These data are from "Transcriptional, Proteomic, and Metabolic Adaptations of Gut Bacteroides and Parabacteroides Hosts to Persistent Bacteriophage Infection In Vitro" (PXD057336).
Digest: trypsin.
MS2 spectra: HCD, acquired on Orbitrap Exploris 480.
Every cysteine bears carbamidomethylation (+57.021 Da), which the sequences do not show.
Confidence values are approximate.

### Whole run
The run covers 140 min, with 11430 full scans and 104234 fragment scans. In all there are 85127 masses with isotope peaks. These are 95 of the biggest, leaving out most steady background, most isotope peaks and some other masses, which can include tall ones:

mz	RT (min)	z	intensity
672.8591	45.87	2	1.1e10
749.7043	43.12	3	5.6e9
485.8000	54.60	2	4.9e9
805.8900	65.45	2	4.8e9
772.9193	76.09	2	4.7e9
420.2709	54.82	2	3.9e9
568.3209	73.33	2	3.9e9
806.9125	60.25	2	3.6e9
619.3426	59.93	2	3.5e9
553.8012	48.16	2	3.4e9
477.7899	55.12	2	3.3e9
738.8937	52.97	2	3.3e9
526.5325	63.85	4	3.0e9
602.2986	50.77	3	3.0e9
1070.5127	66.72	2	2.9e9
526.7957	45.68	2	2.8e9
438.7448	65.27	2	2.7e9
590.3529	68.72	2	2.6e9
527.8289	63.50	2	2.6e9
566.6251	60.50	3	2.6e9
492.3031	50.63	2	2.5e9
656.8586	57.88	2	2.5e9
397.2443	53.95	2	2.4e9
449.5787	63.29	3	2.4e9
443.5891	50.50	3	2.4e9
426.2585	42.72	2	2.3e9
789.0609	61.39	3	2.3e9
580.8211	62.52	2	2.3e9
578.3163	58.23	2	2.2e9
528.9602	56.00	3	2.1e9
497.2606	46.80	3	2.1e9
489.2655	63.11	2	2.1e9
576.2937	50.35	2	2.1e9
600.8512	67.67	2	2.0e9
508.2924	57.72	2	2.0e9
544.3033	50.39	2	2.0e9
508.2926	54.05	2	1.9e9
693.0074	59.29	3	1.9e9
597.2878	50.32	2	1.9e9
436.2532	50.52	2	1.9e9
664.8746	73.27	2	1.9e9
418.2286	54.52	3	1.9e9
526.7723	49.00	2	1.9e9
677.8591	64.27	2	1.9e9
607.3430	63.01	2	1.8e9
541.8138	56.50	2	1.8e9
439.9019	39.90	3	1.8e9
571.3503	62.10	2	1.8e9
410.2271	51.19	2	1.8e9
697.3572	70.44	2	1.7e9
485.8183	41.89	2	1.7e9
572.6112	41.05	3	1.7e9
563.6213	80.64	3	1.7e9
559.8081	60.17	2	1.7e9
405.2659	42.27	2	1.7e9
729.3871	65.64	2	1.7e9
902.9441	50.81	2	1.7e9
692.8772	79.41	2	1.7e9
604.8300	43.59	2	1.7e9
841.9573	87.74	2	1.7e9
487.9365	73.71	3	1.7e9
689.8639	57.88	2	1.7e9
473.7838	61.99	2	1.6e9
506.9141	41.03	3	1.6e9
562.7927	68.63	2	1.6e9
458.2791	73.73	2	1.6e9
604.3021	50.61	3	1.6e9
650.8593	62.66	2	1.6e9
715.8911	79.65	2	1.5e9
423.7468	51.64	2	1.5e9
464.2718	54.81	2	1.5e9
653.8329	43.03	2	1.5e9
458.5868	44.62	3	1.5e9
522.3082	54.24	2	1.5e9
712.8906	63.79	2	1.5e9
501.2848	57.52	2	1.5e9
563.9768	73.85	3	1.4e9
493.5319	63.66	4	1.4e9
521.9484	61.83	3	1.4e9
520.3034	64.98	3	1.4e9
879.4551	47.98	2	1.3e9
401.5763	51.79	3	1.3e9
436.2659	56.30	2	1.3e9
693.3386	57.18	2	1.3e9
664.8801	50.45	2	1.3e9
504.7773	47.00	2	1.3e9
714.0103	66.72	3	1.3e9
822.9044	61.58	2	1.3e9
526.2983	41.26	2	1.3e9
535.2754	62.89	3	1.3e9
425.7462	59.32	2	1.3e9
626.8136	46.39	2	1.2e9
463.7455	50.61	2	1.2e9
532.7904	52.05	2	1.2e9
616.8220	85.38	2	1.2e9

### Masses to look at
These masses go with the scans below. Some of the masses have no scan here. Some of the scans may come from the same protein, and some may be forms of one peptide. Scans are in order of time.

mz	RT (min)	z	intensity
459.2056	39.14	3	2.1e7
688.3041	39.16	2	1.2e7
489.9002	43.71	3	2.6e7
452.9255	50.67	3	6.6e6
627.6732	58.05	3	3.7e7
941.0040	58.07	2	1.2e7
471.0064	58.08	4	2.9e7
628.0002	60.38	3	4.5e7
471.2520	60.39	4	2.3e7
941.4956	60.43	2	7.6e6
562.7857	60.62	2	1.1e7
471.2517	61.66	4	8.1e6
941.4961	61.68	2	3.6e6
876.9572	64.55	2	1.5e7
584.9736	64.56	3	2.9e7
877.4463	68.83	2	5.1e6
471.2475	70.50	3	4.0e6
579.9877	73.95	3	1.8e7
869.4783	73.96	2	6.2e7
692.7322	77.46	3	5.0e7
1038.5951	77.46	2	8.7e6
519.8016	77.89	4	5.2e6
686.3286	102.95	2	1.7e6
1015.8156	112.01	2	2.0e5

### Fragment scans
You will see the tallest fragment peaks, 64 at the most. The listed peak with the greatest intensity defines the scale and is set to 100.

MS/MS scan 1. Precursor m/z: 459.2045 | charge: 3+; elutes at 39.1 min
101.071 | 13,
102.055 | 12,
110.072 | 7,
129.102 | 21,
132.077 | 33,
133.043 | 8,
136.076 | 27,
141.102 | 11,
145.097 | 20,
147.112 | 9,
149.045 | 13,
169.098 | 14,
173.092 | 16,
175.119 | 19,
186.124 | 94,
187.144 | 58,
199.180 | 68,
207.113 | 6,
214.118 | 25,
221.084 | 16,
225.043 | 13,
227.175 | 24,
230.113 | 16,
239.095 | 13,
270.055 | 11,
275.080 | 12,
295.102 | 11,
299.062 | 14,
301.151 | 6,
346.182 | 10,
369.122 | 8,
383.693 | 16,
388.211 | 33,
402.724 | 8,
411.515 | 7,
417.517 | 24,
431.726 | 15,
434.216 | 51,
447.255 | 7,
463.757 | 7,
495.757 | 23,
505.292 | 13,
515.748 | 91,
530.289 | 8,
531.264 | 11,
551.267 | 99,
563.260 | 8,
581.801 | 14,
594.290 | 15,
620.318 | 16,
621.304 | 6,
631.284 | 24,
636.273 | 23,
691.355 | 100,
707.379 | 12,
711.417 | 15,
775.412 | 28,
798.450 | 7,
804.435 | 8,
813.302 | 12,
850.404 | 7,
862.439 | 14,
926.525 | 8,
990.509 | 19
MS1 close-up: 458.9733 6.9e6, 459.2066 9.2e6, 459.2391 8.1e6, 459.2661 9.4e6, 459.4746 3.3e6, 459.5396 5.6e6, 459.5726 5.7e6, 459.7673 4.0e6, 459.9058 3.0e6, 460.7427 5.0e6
Peak annotations: y1 at 175.12, y5++ at 383.69, y6++ at 434.22, y7++ at 515.75, y8++ at 551.27, y9++ at 631.28, b2 at 275.08, y6-NH3 at 850.40, immonium Q at 101.07, immonium C(cam) at 133.04, immonium Y at 136.08
Plausible peptides: {"NCAYTQCFRR": "99%"}
From: Serine--tRNA ligase (DWX27_15105, A0A412P6T2, Bacteroides intestinalis)

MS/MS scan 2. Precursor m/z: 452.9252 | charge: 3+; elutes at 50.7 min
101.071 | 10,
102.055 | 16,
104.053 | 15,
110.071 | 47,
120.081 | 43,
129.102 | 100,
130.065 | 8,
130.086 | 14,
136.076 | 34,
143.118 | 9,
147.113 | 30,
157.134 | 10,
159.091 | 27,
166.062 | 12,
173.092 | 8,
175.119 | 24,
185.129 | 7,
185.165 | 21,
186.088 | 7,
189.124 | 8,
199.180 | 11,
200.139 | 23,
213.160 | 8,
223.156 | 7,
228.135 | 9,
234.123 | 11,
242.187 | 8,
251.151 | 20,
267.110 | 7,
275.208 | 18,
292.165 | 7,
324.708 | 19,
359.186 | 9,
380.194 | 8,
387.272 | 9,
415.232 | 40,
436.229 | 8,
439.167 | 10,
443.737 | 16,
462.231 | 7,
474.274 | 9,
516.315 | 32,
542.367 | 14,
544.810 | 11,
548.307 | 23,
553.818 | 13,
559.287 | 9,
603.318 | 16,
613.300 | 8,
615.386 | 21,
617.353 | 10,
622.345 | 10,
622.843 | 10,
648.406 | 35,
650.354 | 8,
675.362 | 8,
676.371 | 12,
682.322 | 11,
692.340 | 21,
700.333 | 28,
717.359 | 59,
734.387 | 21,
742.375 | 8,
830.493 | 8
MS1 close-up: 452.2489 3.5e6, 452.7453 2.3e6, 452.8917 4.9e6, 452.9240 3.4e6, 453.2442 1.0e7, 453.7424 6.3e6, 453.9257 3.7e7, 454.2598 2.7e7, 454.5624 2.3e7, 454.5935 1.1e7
Peak annotations: y1 at 175.12, y3 at 387.27, y4 at 516.32, y5 at 615.39, y9++ at 553.82, y10++ at 622.35, y10+++ at 415.23, b2 at 251.15, b3 at 380.19, y9-H2O++ at 544.81, a2 at 223.16, immonium E at 102.06, immonium H at 110.07, immonium F at 120.08, y10++ iso1 at 622.84
Plausible peptides: {"LHEFSKVELVR": "99%"}
From: Serine--tRNA ligase (DWX27_15105, A0A412P6T2, Bacteroides intestinalis)

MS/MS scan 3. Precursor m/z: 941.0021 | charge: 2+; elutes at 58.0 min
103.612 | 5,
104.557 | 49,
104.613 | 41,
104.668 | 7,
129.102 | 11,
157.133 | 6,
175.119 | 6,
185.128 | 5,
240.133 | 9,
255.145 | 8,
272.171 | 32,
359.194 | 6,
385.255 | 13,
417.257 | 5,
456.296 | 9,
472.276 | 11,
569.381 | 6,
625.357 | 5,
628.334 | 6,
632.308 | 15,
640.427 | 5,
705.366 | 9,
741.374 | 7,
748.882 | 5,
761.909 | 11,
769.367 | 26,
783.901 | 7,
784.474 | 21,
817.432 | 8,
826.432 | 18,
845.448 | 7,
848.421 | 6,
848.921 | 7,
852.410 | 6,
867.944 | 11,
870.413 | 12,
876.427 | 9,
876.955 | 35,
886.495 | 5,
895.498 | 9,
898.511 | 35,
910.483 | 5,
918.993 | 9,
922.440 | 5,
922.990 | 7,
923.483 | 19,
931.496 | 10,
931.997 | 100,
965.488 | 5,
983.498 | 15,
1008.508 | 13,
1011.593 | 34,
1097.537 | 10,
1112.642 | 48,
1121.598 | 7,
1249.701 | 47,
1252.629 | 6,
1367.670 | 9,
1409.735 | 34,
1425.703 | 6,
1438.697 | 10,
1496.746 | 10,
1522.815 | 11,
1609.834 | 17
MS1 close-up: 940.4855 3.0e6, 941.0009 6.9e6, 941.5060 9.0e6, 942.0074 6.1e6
Peak annotations: y1 at 175.12, y2 at 272.17, y3 at 385.26, y4 at 456.30, y5 at 569.38, y8 at 784.47, y9 at 898.51, y10 at 1011.59, y11 at 1112.64, y12 at 1249.70, y12++ at 625.36, y13 at 1409.74, y13++ at 705.37, y14 at 1522.82, y14++ at 761.91, y15++ at 826.43, y16++ at 876.96, b3 at 359.19, b4 at 472.28, b5 at 632.31, b6 at 769.37, b7 at 870.41, b8 at 983.50, b9 at 1097.54, b13 at 1425.70, b14 at 1496.75, b14++ at 748.88, b15 at 1609.83, y2-NH3 at 255.15, y15-H2O++ at 817.43, y16-H2O++ at 867.94, b7-H2O at 852.41, b8-H2O at 965.49, a6 at 741.37, prec-H2O++ at 932.00
Plausible peptides: {"KTELCHTLNGSALALPR": "99%"}
From: Serine--tRNA ligase (DWX27_15105, A0A412P6T2, Bacteroides intestinalis)
Probably co-isolated: AIEKADMLYAEIDRNK (2+), giving b2 at 185.13, y3 at 417.26, b6 at 628.33, y7 at 845.45, y8 at 1008.51, y9 at 1121.60, y10 at 1252.63, y11 at 1367.67, y12 at 1438.70

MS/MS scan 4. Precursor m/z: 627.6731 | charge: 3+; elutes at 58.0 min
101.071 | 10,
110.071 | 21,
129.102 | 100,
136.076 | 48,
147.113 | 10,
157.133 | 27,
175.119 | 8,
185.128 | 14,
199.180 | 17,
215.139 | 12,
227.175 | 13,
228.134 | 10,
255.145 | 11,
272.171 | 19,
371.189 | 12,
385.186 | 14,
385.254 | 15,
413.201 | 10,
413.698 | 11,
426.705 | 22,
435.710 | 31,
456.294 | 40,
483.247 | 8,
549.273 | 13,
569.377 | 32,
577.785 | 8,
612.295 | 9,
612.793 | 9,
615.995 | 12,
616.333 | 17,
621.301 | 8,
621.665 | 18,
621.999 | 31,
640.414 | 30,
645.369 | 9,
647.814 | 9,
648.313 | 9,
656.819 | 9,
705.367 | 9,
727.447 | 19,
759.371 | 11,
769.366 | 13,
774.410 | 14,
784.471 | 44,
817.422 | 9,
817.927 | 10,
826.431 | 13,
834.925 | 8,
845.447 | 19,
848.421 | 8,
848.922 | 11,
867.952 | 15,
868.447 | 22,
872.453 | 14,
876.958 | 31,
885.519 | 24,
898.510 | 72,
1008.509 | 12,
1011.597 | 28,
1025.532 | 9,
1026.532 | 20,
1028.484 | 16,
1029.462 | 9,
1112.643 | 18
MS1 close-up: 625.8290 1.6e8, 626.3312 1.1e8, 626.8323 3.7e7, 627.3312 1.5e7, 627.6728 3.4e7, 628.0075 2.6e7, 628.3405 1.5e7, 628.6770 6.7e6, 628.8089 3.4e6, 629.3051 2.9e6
The same neutral mass as scan 3, in a different charge state and at about the same time. Shared peaks include that scan's y5, y8, y9, y10, y11, y13++, y15++ and y16++.
Peak annotations: y1 at 175.12, y2 at 272.17, y3 at 385.25, y4 at 456.29, y5 at 569.38, y6 at 640.41, y7 at 727.45, y8 at 784.47, y9 at 898.51, y10 at 1011.60, y11 at 1112.64, y13++ at 705.37, y15++ at 826.43, y16++ at 876.96, b6 at 769.37, b6++ at 385.19, b7++ at 435.71, b9++ at 549.27, b10++ at 577.79, b11++ at 621.30, b12++ at 656.82, y2-NH3 at 255.15, y15-H2O++ at 817.42, y15-NH3++ at 817.93, y16-H2O++ at 867.95, y16-NH3++ at 868.45, b7-H2O++ at 426.71, b8-H2O++ at 483.25, b11-H2O++ at 612.30, b11-NH3++ at 612.79, b12-H2O++ at 647.81, b12-NH3++ at 648.31, prec-H2O+++ at 621.67, prec-NH3+++ at 622.00, int. TL at 215.14, int. LN at 228.13, immonium H at 110.07
Plausible peptides: {"KTELCHTLNGSALALPR": "99%"}
From: Serine--tRNA ligase (DWX27_15105, A0A412P6T2, Bacteroides intestinalis)
Probably co-isolated: AIEKADMLYAEIDRNK (3+), giving y1 at 147.11, b2 at 185.13, y5 at 645.37, b7 at 759.37, y6 at 774.41, y7 at 845.45, b8 at 872.45, y8 at 1008.51

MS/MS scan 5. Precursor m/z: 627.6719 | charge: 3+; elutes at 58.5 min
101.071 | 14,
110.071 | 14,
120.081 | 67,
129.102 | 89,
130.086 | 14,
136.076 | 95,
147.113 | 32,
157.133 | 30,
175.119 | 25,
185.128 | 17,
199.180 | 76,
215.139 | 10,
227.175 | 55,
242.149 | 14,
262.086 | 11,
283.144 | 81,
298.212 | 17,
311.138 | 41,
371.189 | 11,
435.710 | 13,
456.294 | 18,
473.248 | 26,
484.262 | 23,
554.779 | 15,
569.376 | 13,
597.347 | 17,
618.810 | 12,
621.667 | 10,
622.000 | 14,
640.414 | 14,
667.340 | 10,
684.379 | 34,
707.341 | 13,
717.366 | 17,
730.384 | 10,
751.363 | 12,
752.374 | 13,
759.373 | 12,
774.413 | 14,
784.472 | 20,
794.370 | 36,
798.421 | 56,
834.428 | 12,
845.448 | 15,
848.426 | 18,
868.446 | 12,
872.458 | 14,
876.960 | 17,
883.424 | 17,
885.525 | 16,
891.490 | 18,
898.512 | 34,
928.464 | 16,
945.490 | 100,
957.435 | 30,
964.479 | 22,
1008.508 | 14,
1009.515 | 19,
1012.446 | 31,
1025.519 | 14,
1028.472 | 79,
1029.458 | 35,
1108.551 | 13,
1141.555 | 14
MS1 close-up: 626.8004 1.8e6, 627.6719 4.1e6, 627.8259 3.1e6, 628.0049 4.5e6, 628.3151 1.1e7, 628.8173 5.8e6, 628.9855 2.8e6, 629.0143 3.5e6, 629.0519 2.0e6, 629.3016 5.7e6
The same precursor as scan 4 and at about the same time. Recurring here: scan 4's b7++, y1, y4, y5, y6, y8, y9 and y16++.
Peak annotations: y1 at 175.12, y4 at 456.29, y5 at 569.38, y6 at 640.41, y8 at 784.47, y9 at 898.51, y16++ at 876.96, b7++ at 435.71, y16-NH3++ at 868.45, b6-H2O at 751.36, prec-H2O+++ at 621.67, prec-NH3+++ at 622.00, immonium H at 110.07
Plausible peptides: {"KTELCHTLNGSALALPR": "90%"}
From: Serine--tRNA ligase (DWX27_15105, A0A412P6T2, Bacteroides intestinalis)
Probably co-isolated: FYFNSLTAHR (2+), giving b2 at 311.14, y4 at 484.26, y5 at 597.35, y6 at 684.38, y7 at 798.42, y8 at 945.49, y9 at 1108.55

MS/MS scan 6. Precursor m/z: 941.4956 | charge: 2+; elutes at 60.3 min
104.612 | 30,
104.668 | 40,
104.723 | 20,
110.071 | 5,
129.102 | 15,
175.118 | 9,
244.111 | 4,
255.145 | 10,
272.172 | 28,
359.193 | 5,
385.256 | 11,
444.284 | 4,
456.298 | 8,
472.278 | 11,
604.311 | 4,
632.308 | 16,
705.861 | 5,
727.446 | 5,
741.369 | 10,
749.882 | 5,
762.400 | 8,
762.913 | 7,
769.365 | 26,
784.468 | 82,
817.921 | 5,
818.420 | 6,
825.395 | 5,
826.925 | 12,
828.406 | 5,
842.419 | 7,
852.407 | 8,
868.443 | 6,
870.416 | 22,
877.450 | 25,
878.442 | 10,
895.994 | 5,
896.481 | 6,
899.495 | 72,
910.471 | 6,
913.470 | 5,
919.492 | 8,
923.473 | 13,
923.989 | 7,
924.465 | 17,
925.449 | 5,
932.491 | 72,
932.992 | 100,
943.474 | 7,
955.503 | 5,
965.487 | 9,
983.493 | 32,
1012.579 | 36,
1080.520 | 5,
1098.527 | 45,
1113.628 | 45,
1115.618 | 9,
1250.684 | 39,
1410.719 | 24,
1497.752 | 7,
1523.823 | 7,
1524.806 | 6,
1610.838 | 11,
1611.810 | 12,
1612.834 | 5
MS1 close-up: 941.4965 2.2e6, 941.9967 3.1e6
Against scan 4, the neutral mass is about 0.98 Da heavier. Recurring here: scan 4's b6, y1, y2, y3, y4, y7 and y8. Moved by the same mass, divided by the ion's charge: that scan's y9 to 899.50, y10 to 1012.58, y11 to 1113.63, y13++ to 705.86, y15++ to 826.93.
Peak annotations: y1 at 175.12, y2 at 272.17, y3 at 385.26, y4 at 456.30, y7 at 727.45, y8 at 784.47, y9 at 899.50, y10 at 1012.58, y11 at 1113.63, y12 at 1250.68, y13 at 1410.72, y13++ at 705.86, y14++ at 762.40, y15++ at 826.93, y16++ at 877.45, b3 at 359.19, b4 at 472.28, b5 at 632.31, b6 at 769.37, b7 at 870.42, b8 at 983.49, b9 at 1098.53, b14 at 1497.75, y2-NH3 at 255.15, y15-H2O++ at 817.92, y15-NH3++ at 818.42, y16-H2O++ at 868.44, b7-H2O at 852.41, b8-H2O at 965.49, b9-H2O at 1080.52, a4 at 444.28, a5 at 604.31, a6 at 741.37, a7 at 842.42, a8 at 955.50, prec-H2O++ at 932.49, prec-NH3++ at 932.99, immonium H at 110.07
Plausible peptides: {"KTELCHTLN(+0.98)GSALALPR": "99%"}
From: Serine--tRNA ligase (DWX27_15105, A0A412P6T2, Bacteroides intestinalis)

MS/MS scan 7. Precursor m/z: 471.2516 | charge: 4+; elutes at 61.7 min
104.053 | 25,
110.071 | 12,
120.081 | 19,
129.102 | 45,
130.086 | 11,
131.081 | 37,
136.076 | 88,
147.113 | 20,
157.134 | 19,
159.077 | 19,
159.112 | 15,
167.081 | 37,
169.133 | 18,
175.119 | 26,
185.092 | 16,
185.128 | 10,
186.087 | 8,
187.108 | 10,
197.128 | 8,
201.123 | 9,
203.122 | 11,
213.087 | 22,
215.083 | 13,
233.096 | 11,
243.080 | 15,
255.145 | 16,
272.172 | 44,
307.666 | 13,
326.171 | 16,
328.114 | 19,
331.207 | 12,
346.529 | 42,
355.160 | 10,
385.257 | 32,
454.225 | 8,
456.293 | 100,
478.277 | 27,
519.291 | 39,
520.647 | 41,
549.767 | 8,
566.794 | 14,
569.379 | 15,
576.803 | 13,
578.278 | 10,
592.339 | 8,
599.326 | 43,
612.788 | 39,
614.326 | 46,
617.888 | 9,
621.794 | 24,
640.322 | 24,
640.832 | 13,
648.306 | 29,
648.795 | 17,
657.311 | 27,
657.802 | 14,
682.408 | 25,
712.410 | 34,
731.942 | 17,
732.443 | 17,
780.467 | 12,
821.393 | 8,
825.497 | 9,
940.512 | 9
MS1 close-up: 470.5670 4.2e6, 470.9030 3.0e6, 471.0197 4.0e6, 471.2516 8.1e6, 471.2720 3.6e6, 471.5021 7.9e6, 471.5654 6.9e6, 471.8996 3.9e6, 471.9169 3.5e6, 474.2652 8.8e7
The same neutral mass as scan 6, in a different charge state. The peaks in common include that scan's y1, y2, y3 and y4.
Peak annotations: y1 at 175.12, y2 at 272.17, y3 at 385.26, y4 at 456.29, y5 at 569.38, b9++ at 549.77, b10++ at 578.28, b11++ at 621.79, b12++ at 657.31, y2-NH3 at 255.15, b11-H2O++ at 612.79, b12-H2O++ at 648.31, b12-NH3++ at 648.80, immonium H at 110.07
Plausible peptides: {"KTELCHTLN(+0.98)GSALALPR": "85%"}
From: Serine--tRNA ligase (DWX27_15105, A0A412P6T2, Bacteroides intestinalis)

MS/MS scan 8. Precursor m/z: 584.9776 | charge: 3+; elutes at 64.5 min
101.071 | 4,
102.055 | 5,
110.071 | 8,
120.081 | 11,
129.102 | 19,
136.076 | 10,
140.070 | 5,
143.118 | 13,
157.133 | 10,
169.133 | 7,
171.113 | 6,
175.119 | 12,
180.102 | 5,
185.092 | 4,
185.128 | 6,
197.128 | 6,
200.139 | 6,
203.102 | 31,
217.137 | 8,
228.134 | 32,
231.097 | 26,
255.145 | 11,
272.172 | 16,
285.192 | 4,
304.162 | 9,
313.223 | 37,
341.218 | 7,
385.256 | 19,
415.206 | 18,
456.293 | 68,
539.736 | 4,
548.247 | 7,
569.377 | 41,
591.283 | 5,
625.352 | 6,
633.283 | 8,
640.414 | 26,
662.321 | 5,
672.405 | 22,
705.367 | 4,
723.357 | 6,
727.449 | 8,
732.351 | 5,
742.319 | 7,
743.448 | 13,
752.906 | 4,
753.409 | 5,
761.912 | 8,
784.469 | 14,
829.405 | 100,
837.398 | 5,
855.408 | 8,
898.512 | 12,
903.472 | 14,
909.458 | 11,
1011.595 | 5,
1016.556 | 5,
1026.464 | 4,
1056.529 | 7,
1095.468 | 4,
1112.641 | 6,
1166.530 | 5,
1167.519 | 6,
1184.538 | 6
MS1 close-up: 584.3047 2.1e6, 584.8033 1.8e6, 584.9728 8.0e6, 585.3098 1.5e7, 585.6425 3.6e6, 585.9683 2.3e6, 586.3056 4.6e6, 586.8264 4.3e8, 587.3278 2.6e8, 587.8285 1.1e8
Against scan 3, the neutral mass is about 128.08 Da lighter. The peaks in common include scan 3's y5, y8, y9, y10, y11, y12++, y13++ and y14++. Moved by the same mass: scan 3's b7 to 742.32 (b6 here), b8 to 855.41 (b7 here).
Peak annotations: y1 at 175.12, y2 at 272.17, y3 at 385.26, y4 at 456.29, y5 at 569.38, y5++ at 285.19, y6 at 640.41, y7 at 727.45, y8 at 784.47, y9 at 898.51, y10 at 1011.60, y11 at 1112.64, y12++ at 625.35, y13++ at 705.37, y14++ at 761.91, b2 at 231.10, b6 at 742.32, b7 at 855.41, b9 at 1026.46, b11 at 1184.54, y2-NH3 at 255.15, y14-H2O++ at 752.91, b7-H2O at 837.40, b10-H2O++ at 548.25, b11-H2O at 1166.53, b11-NH3 at 1167.52, a2 at 203.10, int. AL-CO at 157.13, int. AL at 185.13, immonium E at 102.06, immonium H at 110.07, y14-H2O++ iso1 at 753.41
Plausible peptides: {"TELCHTLNGSALALPR": "90%"}
From: Serine--tRNA ligase (DWX27_15105, A0A412P6T2, Bacteroides intestinalis)
Probably co-isolated: IGGIPVVDDER (2+), giving b2 at 171.11, b3 at 228.13, y2 at 304.16, b4 at 341.22, y5 at 633.28, y6 at 732.35, y7 at 829.41, y10 at 1056.53

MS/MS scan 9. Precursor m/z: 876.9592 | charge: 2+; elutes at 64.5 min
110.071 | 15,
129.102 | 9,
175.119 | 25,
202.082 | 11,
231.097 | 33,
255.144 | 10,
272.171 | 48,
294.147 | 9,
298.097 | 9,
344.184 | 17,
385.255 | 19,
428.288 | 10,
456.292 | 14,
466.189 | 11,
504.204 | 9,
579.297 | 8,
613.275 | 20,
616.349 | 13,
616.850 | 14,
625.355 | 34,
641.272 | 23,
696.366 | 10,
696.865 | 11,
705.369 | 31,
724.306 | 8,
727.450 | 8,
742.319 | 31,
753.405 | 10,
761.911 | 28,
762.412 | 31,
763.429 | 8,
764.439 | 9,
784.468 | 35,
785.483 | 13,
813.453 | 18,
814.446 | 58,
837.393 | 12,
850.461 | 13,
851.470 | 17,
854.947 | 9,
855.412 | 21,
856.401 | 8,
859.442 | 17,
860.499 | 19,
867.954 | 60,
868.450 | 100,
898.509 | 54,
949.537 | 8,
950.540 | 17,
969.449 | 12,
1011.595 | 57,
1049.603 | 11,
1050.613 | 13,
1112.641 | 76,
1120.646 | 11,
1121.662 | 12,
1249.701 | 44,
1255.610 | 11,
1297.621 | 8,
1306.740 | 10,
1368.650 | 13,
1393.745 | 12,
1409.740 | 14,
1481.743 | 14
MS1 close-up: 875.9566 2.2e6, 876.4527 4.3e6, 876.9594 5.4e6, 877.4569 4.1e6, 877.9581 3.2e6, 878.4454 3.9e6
Same neutral mass as scan 8, in a different charge state and at about the same time. The peaks in common include that scan's y7, y8, y9, y10, y11, y12++, y13++ and y14++.
Peak annotations: y1 at 175.12, y2 at 272.17, y3 at 385.26, y4 at 456.29, y7 at 727.45, y8 at 784.47, y9 at 898.51, y10 at 1011.60, y11 at 1112.64, y12 at 1249.70, y12++ at 625.36, y13 at 1409.74, y13++ at 705.37, y14++ at 761.91, b2 at 231.10, b3 at 344.18, b5 at 641.27, b6 at 742.32, b8 at 969.45, b12 at 1297.62, b13 at 1368.65, b14 at 1481.74, y2-NH3 at 255.14, y12-H2O++ at 616.35, y13-H2O++ at 696.37, y14-NH3++ at 753.41, b6-H2O at 724.31, b7-H2O at 837.39, a5 at 613.28, prec-H2O++ at 867.95, prec-NH3++ at 868.45, int. CH at 298.10, immonium H at 110.07, y12-H2O++ iso1 at 616.85, y13-H2O++ iso1 at 696.87, y14++ iso1 at 762.41
Plausible peptides: {"TELCHTLNGSALALPR": "99%"}
From: Serine--tRNA ligase (DWX27_15105, A0A412P6T2, Bacteroides intestinalis)

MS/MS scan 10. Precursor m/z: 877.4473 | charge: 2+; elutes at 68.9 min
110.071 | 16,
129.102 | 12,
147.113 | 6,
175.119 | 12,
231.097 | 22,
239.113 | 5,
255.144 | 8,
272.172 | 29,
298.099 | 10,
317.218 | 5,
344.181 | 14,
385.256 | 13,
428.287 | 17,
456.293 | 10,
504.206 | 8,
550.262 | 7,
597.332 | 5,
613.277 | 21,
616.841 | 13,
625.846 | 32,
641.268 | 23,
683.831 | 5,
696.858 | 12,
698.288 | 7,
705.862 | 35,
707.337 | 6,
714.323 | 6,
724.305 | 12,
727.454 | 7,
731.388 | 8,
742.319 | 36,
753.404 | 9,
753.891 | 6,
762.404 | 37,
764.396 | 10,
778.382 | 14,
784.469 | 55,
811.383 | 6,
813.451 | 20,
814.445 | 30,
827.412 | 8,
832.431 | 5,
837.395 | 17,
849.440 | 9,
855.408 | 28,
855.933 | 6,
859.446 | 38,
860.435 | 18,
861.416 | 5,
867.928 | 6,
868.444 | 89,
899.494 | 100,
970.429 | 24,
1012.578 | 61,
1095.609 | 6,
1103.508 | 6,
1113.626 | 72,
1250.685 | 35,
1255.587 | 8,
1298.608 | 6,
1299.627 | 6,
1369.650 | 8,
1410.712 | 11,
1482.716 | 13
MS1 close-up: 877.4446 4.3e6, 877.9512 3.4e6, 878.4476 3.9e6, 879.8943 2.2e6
Against scan 8, the neutral mass is about 0.97 Da heavier. Shared peaks include that scan's b2, b6, b7, y1, y2, y3, y4 and y8. Moved by the same mass, divided by the ion's charge: scan 8's y9 to 899.49, y10 to 1012.58, y11 to 1113.63, y12++ to 625.85, y13++ to 705.86.
Peak annotations: y1 at 175.12, y2 at 272.17, y3 at 385.26, y4 at 456.29, y8 at 784.47, y9 at 899.49, y10 at 1012.58, y11 at 1113.63, y12 at 1250.69, y12++ at 625.85, y13 at 1410.71, y13++ at 705.86, y14++ at 762.40, b2 at 231.10, b3 at 344.18, b5 at 641.27, b6 at 742.32, b7 at 855.41, b8 at 970.43, b12 at 1298.61, b13 at 1369.65, b14 at 1482.72, y2-NH3 at 255.14, y11-H2O at 1095.61, y12-H2O++ at 616.84, y13-H2O++ at 696.86, y14-H2O++ at 753.40, y14-NH3++ at 753.89, b6-H2O at 724.31, b7-H2O at 837.40, a5 at 613.28, a6 at 714.32, a7 at 827.41, prec-H2O++ at 868.44, int. HT at 239.11, int. CH at 298.10, immonium H at 110.07
Plausible peptides: {"TELCHTLN(+0.98)GSALALPR": "99%"}
From: Serine--tRNA ligase (DWX27_15105, A0A412P6T2, Bacteroides intestinalis)

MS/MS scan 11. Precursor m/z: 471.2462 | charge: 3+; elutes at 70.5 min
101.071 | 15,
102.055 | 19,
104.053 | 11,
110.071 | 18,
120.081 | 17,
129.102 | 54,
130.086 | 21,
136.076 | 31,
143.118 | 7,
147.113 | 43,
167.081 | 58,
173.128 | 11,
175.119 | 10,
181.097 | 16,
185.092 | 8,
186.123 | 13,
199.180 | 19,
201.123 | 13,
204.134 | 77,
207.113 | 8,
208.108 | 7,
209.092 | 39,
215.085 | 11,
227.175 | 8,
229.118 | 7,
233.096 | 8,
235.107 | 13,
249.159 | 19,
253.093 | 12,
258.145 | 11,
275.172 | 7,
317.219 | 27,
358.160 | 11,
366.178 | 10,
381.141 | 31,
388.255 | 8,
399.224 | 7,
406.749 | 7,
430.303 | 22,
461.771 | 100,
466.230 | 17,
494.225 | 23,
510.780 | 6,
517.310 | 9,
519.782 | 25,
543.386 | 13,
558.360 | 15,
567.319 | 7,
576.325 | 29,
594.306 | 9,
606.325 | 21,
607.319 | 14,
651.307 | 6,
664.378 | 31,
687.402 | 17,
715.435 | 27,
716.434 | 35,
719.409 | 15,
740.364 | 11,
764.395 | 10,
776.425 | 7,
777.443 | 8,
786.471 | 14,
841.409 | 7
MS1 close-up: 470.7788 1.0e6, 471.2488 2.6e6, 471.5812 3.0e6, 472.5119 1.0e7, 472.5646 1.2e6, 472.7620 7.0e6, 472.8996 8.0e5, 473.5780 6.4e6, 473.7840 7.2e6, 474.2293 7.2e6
Peak annotations: y1 at 147.11, y2 at 275.17, y3 at 388.26, y5 at 558.36, y6 at 687.40, y7 at 786.47, y9++ at 519.78, y10++ at 576.33, y1-H2O at 129.10, y1-NH3 at 130.09, y2-NH3 at 258.15, y9-H2O++ at 510.78, y10-H2O++ at 567.32, a1 at 102.06, a2 at 233.10, int. LDH at 366.18, int. VEGL at 399.22, immonium Q at 101.07, immonium M at 104.05, immonium H at 110.07
Plausible peptides: {"EMLDHVEGLLQK": "99%"}
From: Serine--tRNA ligase (DWX27_15105, A0A412P6T2, Bacteroides intestinalis)

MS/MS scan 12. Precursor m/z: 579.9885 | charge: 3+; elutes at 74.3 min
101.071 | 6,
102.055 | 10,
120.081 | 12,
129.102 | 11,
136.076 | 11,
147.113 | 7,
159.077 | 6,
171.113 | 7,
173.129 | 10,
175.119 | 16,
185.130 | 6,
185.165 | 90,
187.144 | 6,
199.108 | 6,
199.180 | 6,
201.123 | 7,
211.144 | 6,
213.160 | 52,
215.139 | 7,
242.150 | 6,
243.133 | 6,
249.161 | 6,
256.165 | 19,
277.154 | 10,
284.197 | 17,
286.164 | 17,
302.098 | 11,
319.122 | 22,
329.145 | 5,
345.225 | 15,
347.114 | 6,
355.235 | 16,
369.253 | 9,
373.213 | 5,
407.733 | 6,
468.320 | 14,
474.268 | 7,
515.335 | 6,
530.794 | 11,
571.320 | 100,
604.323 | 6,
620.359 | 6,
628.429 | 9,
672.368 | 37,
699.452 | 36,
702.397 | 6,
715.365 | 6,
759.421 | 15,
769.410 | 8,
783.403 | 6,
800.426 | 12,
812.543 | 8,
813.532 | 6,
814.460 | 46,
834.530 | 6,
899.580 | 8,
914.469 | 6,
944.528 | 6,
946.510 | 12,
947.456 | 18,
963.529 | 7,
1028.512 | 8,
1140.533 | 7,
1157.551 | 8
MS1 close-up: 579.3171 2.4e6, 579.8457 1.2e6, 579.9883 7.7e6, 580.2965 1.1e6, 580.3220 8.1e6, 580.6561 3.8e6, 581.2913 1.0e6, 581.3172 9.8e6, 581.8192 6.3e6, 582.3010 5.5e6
Peak annotations: y1 at 175.12, y3 at 345.23, y4 at 474.27, y5 at 571.32, y5++ at 286.16, y6 at 672.37, y7 at 800.43, y8 at 914.47, y9 at 1028.51, y10 at 1157.55, b2 at 213.16, b3 at 284.20, b4 at 355.24, b5 at 468.32, y7-NH3 at 783.40, y10-NH3 at 1140.53, a2 at 185.17, int. VA at 171.11, int. AL at 185.13, int. TP at 199.11, int. LE-CO at 215.14, int. VAA at 242.15, int. LE at 243.13, int. AAL at 256.17, int. AALL at 369.25, immonium Q at 101.07, immonium E at 102.06
Plausible peptides: {"IVAALLENNQTPEGIR": "99%"}
From: Serine--tRNA ligase (DWX27_15105, A0A412P6T2, Bacteroides intestinalis)

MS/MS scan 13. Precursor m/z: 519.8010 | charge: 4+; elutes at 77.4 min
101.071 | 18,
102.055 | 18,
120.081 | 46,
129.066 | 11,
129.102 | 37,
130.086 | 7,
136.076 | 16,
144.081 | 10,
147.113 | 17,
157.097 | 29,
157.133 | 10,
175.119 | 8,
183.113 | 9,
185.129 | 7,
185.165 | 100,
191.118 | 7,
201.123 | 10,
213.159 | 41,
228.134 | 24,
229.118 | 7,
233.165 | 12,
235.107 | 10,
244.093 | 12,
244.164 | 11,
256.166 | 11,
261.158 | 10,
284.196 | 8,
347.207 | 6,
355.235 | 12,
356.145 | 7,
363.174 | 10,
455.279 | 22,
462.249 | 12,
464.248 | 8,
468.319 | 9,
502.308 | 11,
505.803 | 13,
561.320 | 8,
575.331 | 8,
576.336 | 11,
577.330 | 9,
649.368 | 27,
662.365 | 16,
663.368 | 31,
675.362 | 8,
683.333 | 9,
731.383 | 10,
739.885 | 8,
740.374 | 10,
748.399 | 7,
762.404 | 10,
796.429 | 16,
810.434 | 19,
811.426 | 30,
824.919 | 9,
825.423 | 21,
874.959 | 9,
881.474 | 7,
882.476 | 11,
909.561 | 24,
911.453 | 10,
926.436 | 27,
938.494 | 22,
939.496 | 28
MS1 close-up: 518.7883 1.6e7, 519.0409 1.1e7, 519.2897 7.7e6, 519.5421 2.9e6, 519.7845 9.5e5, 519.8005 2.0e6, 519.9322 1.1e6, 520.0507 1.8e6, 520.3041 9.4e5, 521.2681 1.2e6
Against scan 12, the neutral mass is about 338.23 Da heavier. The peaks in common include scan 12's b2, b3, b4 and b5. Shifted by that mass, divided by the ion's charge: that scan's y5 to 909.56 (y8 here), y5++ to 455.28 (y8++ here).
Peak annotations: y1 at 147.11, y2 at 244.16, y8 at 909.56, y8++ at 455.28, y9++ at 505.80, y13++ at 748.40, b2 at 213.16, b3 at 284.20, b4 at 355.24, b5 at 468.32, y1-H2O at 129.10, y1-NH3 at 130.09, y10-NH3++ at 561.32, y12-NH3++ at 675.36, y13-NH3++ at 739.89, y14-NH3++ at 796.43, a2 at 185.17, int. AAL at 256.17, immonium Q at 101.07, immonium E at 102.06
Plausible peptides: {"IVAALLENNQTPEGIRIPK": "99%"}
From: Serine--tRNA ligase (DWX27_15105, A0A412P6T2, Bacteroides intestinalis)

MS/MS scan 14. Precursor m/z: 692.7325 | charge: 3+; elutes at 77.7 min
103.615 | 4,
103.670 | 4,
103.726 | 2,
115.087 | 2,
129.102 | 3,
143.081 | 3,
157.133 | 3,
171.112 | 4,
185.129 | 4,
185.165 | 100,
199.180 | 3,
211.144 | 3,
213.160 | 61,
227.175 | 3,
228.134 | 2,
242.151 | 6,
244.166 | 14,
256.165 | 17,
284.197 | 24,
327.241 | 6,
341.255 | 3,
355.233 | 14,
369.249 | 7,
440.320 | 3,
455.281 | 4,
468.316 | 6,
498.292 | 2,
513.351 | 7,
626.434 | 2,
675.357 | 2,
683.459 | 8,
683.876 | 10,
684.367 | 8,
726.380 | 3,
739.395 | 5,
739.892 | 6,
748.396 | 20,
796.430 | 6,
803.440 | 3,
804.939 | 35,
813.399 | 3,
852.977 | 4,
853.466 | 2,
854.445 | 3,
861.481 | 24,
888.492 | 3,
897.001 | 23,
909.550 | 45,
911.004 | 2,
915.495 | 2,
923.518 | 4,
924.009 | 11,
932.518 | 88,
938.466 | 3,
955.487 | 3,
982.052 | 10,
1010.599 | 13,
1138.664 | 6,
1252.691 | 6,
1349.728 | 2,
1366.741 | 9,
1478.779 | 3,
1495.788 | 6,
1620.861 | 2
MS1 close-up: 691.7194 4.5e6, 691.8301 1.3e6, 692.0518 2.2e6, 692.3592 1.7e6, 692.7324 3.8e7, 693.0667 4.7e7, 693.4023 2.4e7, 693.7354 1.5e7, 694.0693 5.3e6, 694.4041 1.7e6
The same neutral mass as scan 13, in a different charge state and at about the same time. Recurring here: that scan's b2, b3, b4, b5, y2, y8, y8++ and y13++.
Peak annotations: y2 at 244.17, y4 at 513.35, y5 at 626.43, y6 at 683.46, y8 at 909.55, y8++ at 455.28, y9 at 1010.60, y10 at 1138.66, y11 at 1252.69, y12 at 1366.74, y12++ at 683.88, y13 at 1495.79, y13++ at 748.40, y14++ at 804.94, y15++ at 861.48, y16++ at 897.00, y17++ at 932.52, y18++ at 982.05, b2 at 213.16, b3 at 284.20, b4 at 355.23, b5 at 468.32, y1-H2O at 129.10, y12-NH3 at 1349.73, y12-NH3++ at 675.36, y13-H2O++ at 739.40, y14-NH3++ at 796.43, y16-NH3++ at 888.49, y17-H2O++ at 923.52, y17-NH3++ at 924.01, a2 at 185.17, a4 at 327.24, a5 at 440.32, int. AA-CO at 115.09, int. AA at 143.08, int. AL-CO at 157.13, int. VA at 171.11, int. AL at 185.13, int. LL-CO at 199.18, int. IP at 211.14, int. LL at 227.18, int. VAA at 242.15, int. AAL at 256.17, int. AALL at 369.25, y13-H2O++ iso1 at 739.89
Plausible peptides: {"IVAALLENNQTPEGIRIPK": "99%"}
From: Serine--tRNA ligase (DWX27_15105, A0A412P6T2, Bacteroides intestinalis)

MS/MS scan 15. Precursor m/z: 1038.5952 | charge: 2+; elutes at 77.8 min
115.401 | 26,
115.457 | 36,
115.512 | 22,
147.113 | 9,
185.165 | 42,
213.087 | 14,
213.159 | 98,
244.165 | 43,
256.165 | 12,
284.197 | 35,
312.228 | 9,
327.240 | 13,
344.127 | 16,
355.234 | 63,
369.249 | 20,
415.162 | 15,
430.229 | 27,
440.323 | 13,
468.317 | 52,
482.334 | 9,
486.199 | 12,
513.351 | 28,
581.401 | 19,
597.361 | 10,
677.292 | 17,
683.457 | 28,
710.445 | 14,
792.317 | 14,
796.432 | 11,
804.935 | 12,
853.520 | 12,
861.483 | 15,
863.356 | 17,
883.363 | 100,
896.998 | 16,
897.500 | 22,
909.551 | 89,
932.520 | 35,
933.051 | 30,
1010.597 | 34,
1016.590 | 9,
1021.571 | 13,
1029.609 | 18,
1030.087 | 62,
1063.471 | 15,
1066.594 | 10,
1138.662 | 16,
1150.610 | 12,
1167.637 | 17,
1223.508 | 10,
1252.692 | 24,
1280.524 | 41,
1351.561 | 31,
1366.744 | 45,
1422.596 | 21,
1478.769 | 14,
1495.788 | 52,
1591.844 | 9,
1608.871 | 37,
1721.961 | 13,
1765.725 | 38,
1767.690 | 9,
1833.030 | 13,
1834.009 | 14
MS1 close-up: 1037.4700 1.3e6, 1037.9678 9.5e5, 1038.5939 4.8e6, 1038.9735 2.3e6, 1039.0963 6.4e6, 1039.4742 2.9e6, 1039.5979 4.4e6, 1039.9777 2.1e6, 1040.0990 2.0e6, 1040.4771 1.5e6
Same neutral mass as scan 14, at another charge and at about the same time. Shared peaks include scan 14's y10, y11, y12, y13, y14++, y15++, y16++ and y17++.
Peak annotations: y1 at 147.11, y2 at 244.17, y4 at 513.35, y6 at 683.46, y8 at 909.55, y9 at 1010.60, y10 at 1138.66, y11 at 1252.69, y12 at 1366.74, y13 at 1495.79, y14 at 1608.87, y14++ at 804.94, y15 at 1721.96, y15++ at 861.48, y16++ at 897.00, y17++ at 932.52, b2 at 213.16, b3 at 284.20, b4 at 355.23, b5 at 468.32, b6 at 581.40, b7 at 710.45, b10 at 1066.59, b11 at 1167.64, b17 at 1833.03, y13-NH3 at 1478.77, y14-NH3 at 1591.84, y14-NH3++ at 796.43, b11-NH3 at 1150.61, a2 at 185.17, a4 at 327.24, a5 at 440.32, prec-NH3++ at 1030.09, int. AAL at 256.17, int. AALL at 369.25, y16++ iso1 at 897.50
Plausible peptides: {"IVAALLENNQTPEGIRIPK": "99%"}
From: Serine--tRNA ligase (DWX27_15105, A0A412P6T2, Bacteroides intestinalis)
Probably co-isolated: VLVPDMAAGCSLADSCPADK (2+), giving b3 at 312.23, y4 at 430.23, y6 at 677.29, y7 at 792.32, y8 at 863.36, y10 at 1063.47, y11 at 1223.51, y12 at 1280.52, y13 at 1351.56, y14 at 1422.60, y17 at 1765.73

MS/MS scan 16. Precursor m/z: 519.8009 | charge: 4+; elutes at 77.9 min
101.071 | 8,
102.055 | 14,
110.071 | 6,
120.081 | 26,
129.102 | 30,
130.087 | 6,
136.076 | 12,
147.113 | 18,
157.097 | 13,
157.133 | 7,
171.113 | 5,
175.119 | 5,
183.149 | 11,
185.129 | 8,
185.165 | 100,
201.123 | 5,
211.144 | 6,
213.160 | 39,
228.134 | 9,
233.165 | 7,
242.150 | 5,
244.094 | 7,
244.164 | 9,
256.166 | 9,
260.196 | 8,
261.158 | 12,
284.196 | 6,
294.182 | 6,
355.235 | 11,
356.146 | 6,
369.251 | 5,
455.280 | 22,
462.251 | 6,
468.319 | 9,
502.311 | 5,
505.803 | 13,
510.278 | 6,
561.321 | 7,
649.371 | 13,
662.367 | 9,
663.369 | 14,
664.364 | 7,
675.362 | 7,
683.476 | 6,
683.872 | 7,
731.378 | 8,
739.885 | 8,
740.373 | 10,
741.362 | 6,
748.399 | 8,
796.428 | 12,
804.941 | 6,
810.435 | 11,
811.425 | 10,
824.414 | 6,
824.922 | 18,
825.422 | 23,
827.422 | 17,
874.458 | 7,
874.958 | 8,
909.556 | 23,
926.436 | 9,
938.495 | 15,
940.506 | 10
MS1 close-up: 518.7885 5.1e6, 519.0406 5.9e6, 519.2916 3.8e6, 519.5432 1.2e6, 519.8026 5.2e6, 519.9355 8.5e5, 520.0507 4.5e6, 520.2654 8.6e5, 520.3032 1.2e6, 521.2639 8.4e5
Same precursor as scan 13. The peaks in common include that scan's b4, b5, y1, y2, y8, y8++, y9++ and y13++.
Peak annotations: y1 at 147.11, y2 at 244.16, y8 at 909.56, y8++ at 455.28, y9++ at 505.80, y12++ at 683.87, y13++ at 748.40, y14++ at 804.94, b2 at 213.16, b3 at 284.20, b4 at 355.24, b5 at 468.32, y1-H2O at 129.10, y1-NH3 at 130.09, y10-NH3++ at 561.32, y12-NH3++ at 675.36, y13-NH3++ at 739.89, y14-NH3++ at 796.43, a2 at 185.17, int. AL-CO at 157.13, int. VA at 171.11, int. IP-CO at 183.15, int. AL at 185.13, int. IP at 211.14, int. VAA at 242.15, int. EN at 244.09, int. AAL at 256.17, int. AALL at 369.25, immonium Q at 101.07, immonium E at 102.06
Plausible peptides: {"IVAALLENNQTPEGIRIPK": "99%"}
From: Serine--tRNA ligase (DWX27_15105, A0A412P6T2, Bacteroides intestinalis)

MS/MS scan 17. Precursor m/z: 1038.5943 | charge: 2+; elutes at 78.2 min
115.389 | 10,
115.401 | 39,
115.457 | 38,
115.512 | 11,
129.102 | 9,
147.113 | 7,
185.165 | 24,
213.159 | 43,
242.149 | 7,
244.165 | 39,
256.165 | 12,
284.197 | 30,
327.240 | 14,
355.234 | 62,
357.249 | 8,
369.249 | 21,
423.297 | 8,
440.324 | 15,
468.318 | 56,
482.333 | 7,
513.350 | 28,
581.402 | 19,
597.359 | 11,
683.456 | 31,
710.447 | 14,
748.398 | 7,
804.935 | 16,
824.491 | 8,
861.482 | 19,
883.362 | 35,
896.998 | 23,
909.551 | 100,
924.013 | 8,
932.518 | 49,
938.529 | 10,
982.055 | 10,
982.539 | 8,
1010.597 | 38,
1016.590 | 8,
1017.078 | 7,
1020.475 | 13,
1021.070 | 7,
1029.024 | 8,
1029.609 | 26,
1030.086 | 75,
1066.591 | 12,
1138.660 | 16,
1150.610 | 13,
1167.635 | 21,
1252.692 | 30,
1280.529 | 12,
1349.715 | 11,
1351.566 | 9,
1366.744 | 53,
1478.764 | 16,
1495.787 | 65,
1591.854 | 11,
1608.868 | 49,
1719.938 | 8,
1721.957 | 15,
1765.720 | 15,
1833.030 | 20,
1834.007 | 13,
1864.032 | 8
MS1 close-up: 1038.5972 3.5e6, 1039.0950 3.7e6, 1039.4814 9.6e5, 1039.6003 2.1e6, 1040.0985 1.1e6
The same neutral mass as scan 16, in a different charge state and at about the same time. The peaks in common include that scan's b3, b4, b5, y1, y2, y8, y13++ and y14++.
Peak annotations: y1 at 147.11, y2 at 244.17, y3 at 357.25, y4 at 513.35, y6 at 683.46, y8 at 909.55, y9 at 1010.60, y10 at 1138.66, y11 at 1252.69, y12 at 1366.74, y13 at 1495.79, y13++ at 748.40, y14 at 1608.87, y14++ at 804.94, y15 at 1721.96, y15++ at 861.48, y16++ at 897.00, y17 at 1864.03, y17++ at 932.52, y18++ at 982.06, b2 at 213.16, b3 at 284.20, b4 at 355.23, b5 at 468.32, b6 at 581.40, b7 at 710.45, b8 at 824.49, b9 at 938.53, b10 at 1066.59, b11 at 1167.64, b16 at 1719.94, b17 at 1833.03, y1-H2O at 129.10, y12-NH3 at 1349.72, y13-NH3 at 1478.76, y14-NH3 at 1591.85, y17-NH3++ at 924.01, b11-NH3 at 1150.61, a2 at 185.17, a4 at 327.24, a5 at 440.32, prec-NH3++ at 1030.09, int. VAA at 242.15, int. AAL at 256.17, int. AALL at 369.25
Plausible peptides: {"IVAALLENNQTPEGIRIPK": "99%"}
From: Serine--tRNA ligase (DWX27_15105, A0A412P6T2, Bacteroides intestinalis)

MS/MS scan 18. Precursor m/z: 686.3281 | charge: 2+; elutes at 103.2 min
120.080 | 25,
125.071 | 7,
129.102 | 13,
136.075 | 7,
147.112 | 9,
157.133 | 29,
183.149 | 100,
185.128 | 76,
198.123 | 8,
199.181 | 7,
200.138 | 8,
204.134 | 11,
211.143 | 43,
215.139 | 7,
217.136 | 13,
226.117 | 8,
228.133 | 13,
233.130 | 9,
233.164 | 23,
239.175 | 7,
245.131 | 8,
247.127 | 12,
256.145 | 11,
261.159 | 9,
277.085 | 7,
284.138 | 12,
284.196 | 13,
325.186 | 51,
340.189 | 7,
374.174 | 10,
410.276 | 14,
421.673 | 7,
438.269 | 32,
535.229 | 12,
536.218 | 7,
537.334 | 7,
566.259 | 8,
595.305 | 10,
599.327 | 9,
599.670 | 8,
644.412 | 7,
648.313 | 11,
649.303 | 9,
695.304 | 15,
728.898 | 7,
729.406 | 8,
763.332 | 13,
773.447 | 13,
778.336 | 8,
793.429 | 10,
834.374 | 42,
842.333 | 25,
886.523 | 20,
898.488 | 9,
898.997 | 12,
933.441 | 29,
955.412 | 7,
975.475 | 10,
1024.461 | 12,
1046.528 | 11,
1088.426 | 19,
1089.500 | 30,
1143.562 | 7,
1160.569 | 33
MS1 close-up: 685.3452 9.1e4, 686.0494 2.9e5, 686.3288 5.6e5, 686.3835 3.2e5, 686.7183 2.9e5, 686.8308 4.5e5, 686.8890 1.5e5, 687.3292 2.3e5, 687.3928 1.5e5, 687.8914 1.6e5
Peak annotations: y2 at 247.13, b2 at 185.13, b3 at 284.20, y9-CH4SO at 1024.46, a2 at 157.13, immonium F at 120.08, immonium Y at 136.08
Plausible peptides: {"ALVPYTGFEM(+15.99)ID": "90%"}
From: Serine--tRNA ligase (DWX27_15105, A0A412P6T2, Bacteroides intestinalis)

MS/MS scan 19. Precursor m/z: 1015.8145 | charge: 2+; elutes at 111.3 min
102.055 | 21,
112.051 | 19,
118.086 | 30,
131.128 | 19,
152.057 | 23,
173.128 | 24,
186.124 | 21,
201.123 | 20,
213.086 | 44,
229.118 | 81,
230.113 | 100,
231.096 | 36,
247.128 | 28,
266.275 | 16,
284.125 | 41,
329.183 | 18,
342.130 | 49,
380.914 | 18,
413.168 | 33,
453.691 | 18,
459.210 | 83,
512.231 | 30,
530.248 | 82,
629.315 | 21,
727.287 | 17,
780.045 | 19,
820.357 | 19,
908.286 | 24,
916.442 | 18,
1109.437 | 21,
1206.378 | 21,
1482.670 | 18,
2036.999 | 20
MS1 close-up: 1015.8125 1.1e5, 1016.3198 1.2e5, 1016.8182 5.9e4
Peak annotations: -
Plausible peptides: none found

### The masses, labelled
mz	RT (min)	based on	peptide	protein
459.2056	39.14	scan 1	NCAYTQCFRR	Serine--tRNA ligase (A0A412P6T2)
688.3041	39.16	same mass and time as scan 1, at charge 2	NCAYTQCFRR	Serine--tRNA ligase (A0A412P6T2)
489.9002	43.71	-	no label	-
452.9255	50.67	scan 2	LHEFSKVELVR	Serine--tRNA ligase (A0A412P6T2)
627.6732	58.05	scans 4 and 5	KTELCHTLNGSALALPR	Serine--tRNA ligase (A0A412P6T2)
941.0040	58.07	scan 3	KTELCHTLNGSALALPR	Serine--tRNA ligase (A0A412P6T2)
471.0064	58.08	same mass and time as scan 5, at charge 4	KTELCHTLNGSALALPR	Serine--tRNA ligase (A0A412P6T2)
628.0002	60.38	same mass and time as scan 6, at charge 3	KTELCHTLN(+0.98)GSALALPR	Serine--tRNA ligase (A0A412P6T2)
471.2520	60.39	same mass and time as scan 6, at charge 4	KTELCHTLN(+0.98)GSALALPR	Serine--tRNA ligase (A0A412P6T2)
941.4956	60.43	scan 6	KTELCHTLN(+0.98)GSALALPR	Serine--tRNA ligase (A0A412P6T2)
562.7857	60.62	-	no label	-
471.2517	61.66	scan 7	KTELCHTLN(+0.98)GSALALPR	Serine--tRNA ligase (A0A412P6T2)
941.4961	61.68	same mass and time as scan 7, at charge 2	KTELCHTLN(+0.98)GSALALPR	Serine--tRNA ligase (A0A412P6T2)
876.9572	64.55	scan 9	TELCHTLNGSALALPR	Serine--tRNA ligase (A0A412P6T2)
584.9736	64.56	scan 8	TELCHTLNGSALALPR	Serine--tRNA ligase (A0A412P6T2)
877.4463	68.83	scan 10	TELCHTLN(+0.98)GSALALPR	Serine--tRNA ligase (A0A412P6T2)
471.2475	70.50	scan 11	EMLDHVEGLLQK	Serine--tRNA ligase (A0A412P6T2)
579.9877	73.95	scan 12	IVAALLENNQTPEGIR	Serine--tRNA ligase (A0A412P6T2)
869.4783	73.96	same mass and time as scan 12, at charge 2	IVAALLENNQTPEGIR	Serine--tRNA ligase (A0A412P6T2)
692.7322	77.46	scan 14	IVAALLENNQTPEGIRIPK	Serine--tRNA ligase (A0A412P6T2)
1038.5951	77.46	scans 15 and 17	IVAALLENNQTPEGIRIPK	Serine--tRNA ligase (A0A412P6T2)
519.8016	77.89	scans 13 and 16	IVAALLENNQTPEGIRIPK	Serine--tRNA ligase (A0A412P6T2)
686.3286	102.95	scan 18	ALVPYTGFEM(+15.99)ID	Serine--tRNA ligase (A0A412P6T2)
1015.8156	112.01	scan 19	no label	-

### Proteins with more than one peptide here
- Scans 1, 2, 3, 4, 5, 6, 7, 8, 9, 10, 11, 12, 13, 14, 15, 16, 17 and 18: 8 peptides of Serine--tRNA ligase (DWX27_15105, A0A412P6T2, Bacteroides intestinalis). These scans cover residues 257-266, 281-291, 304-315 and 377-424 of its 424 residues.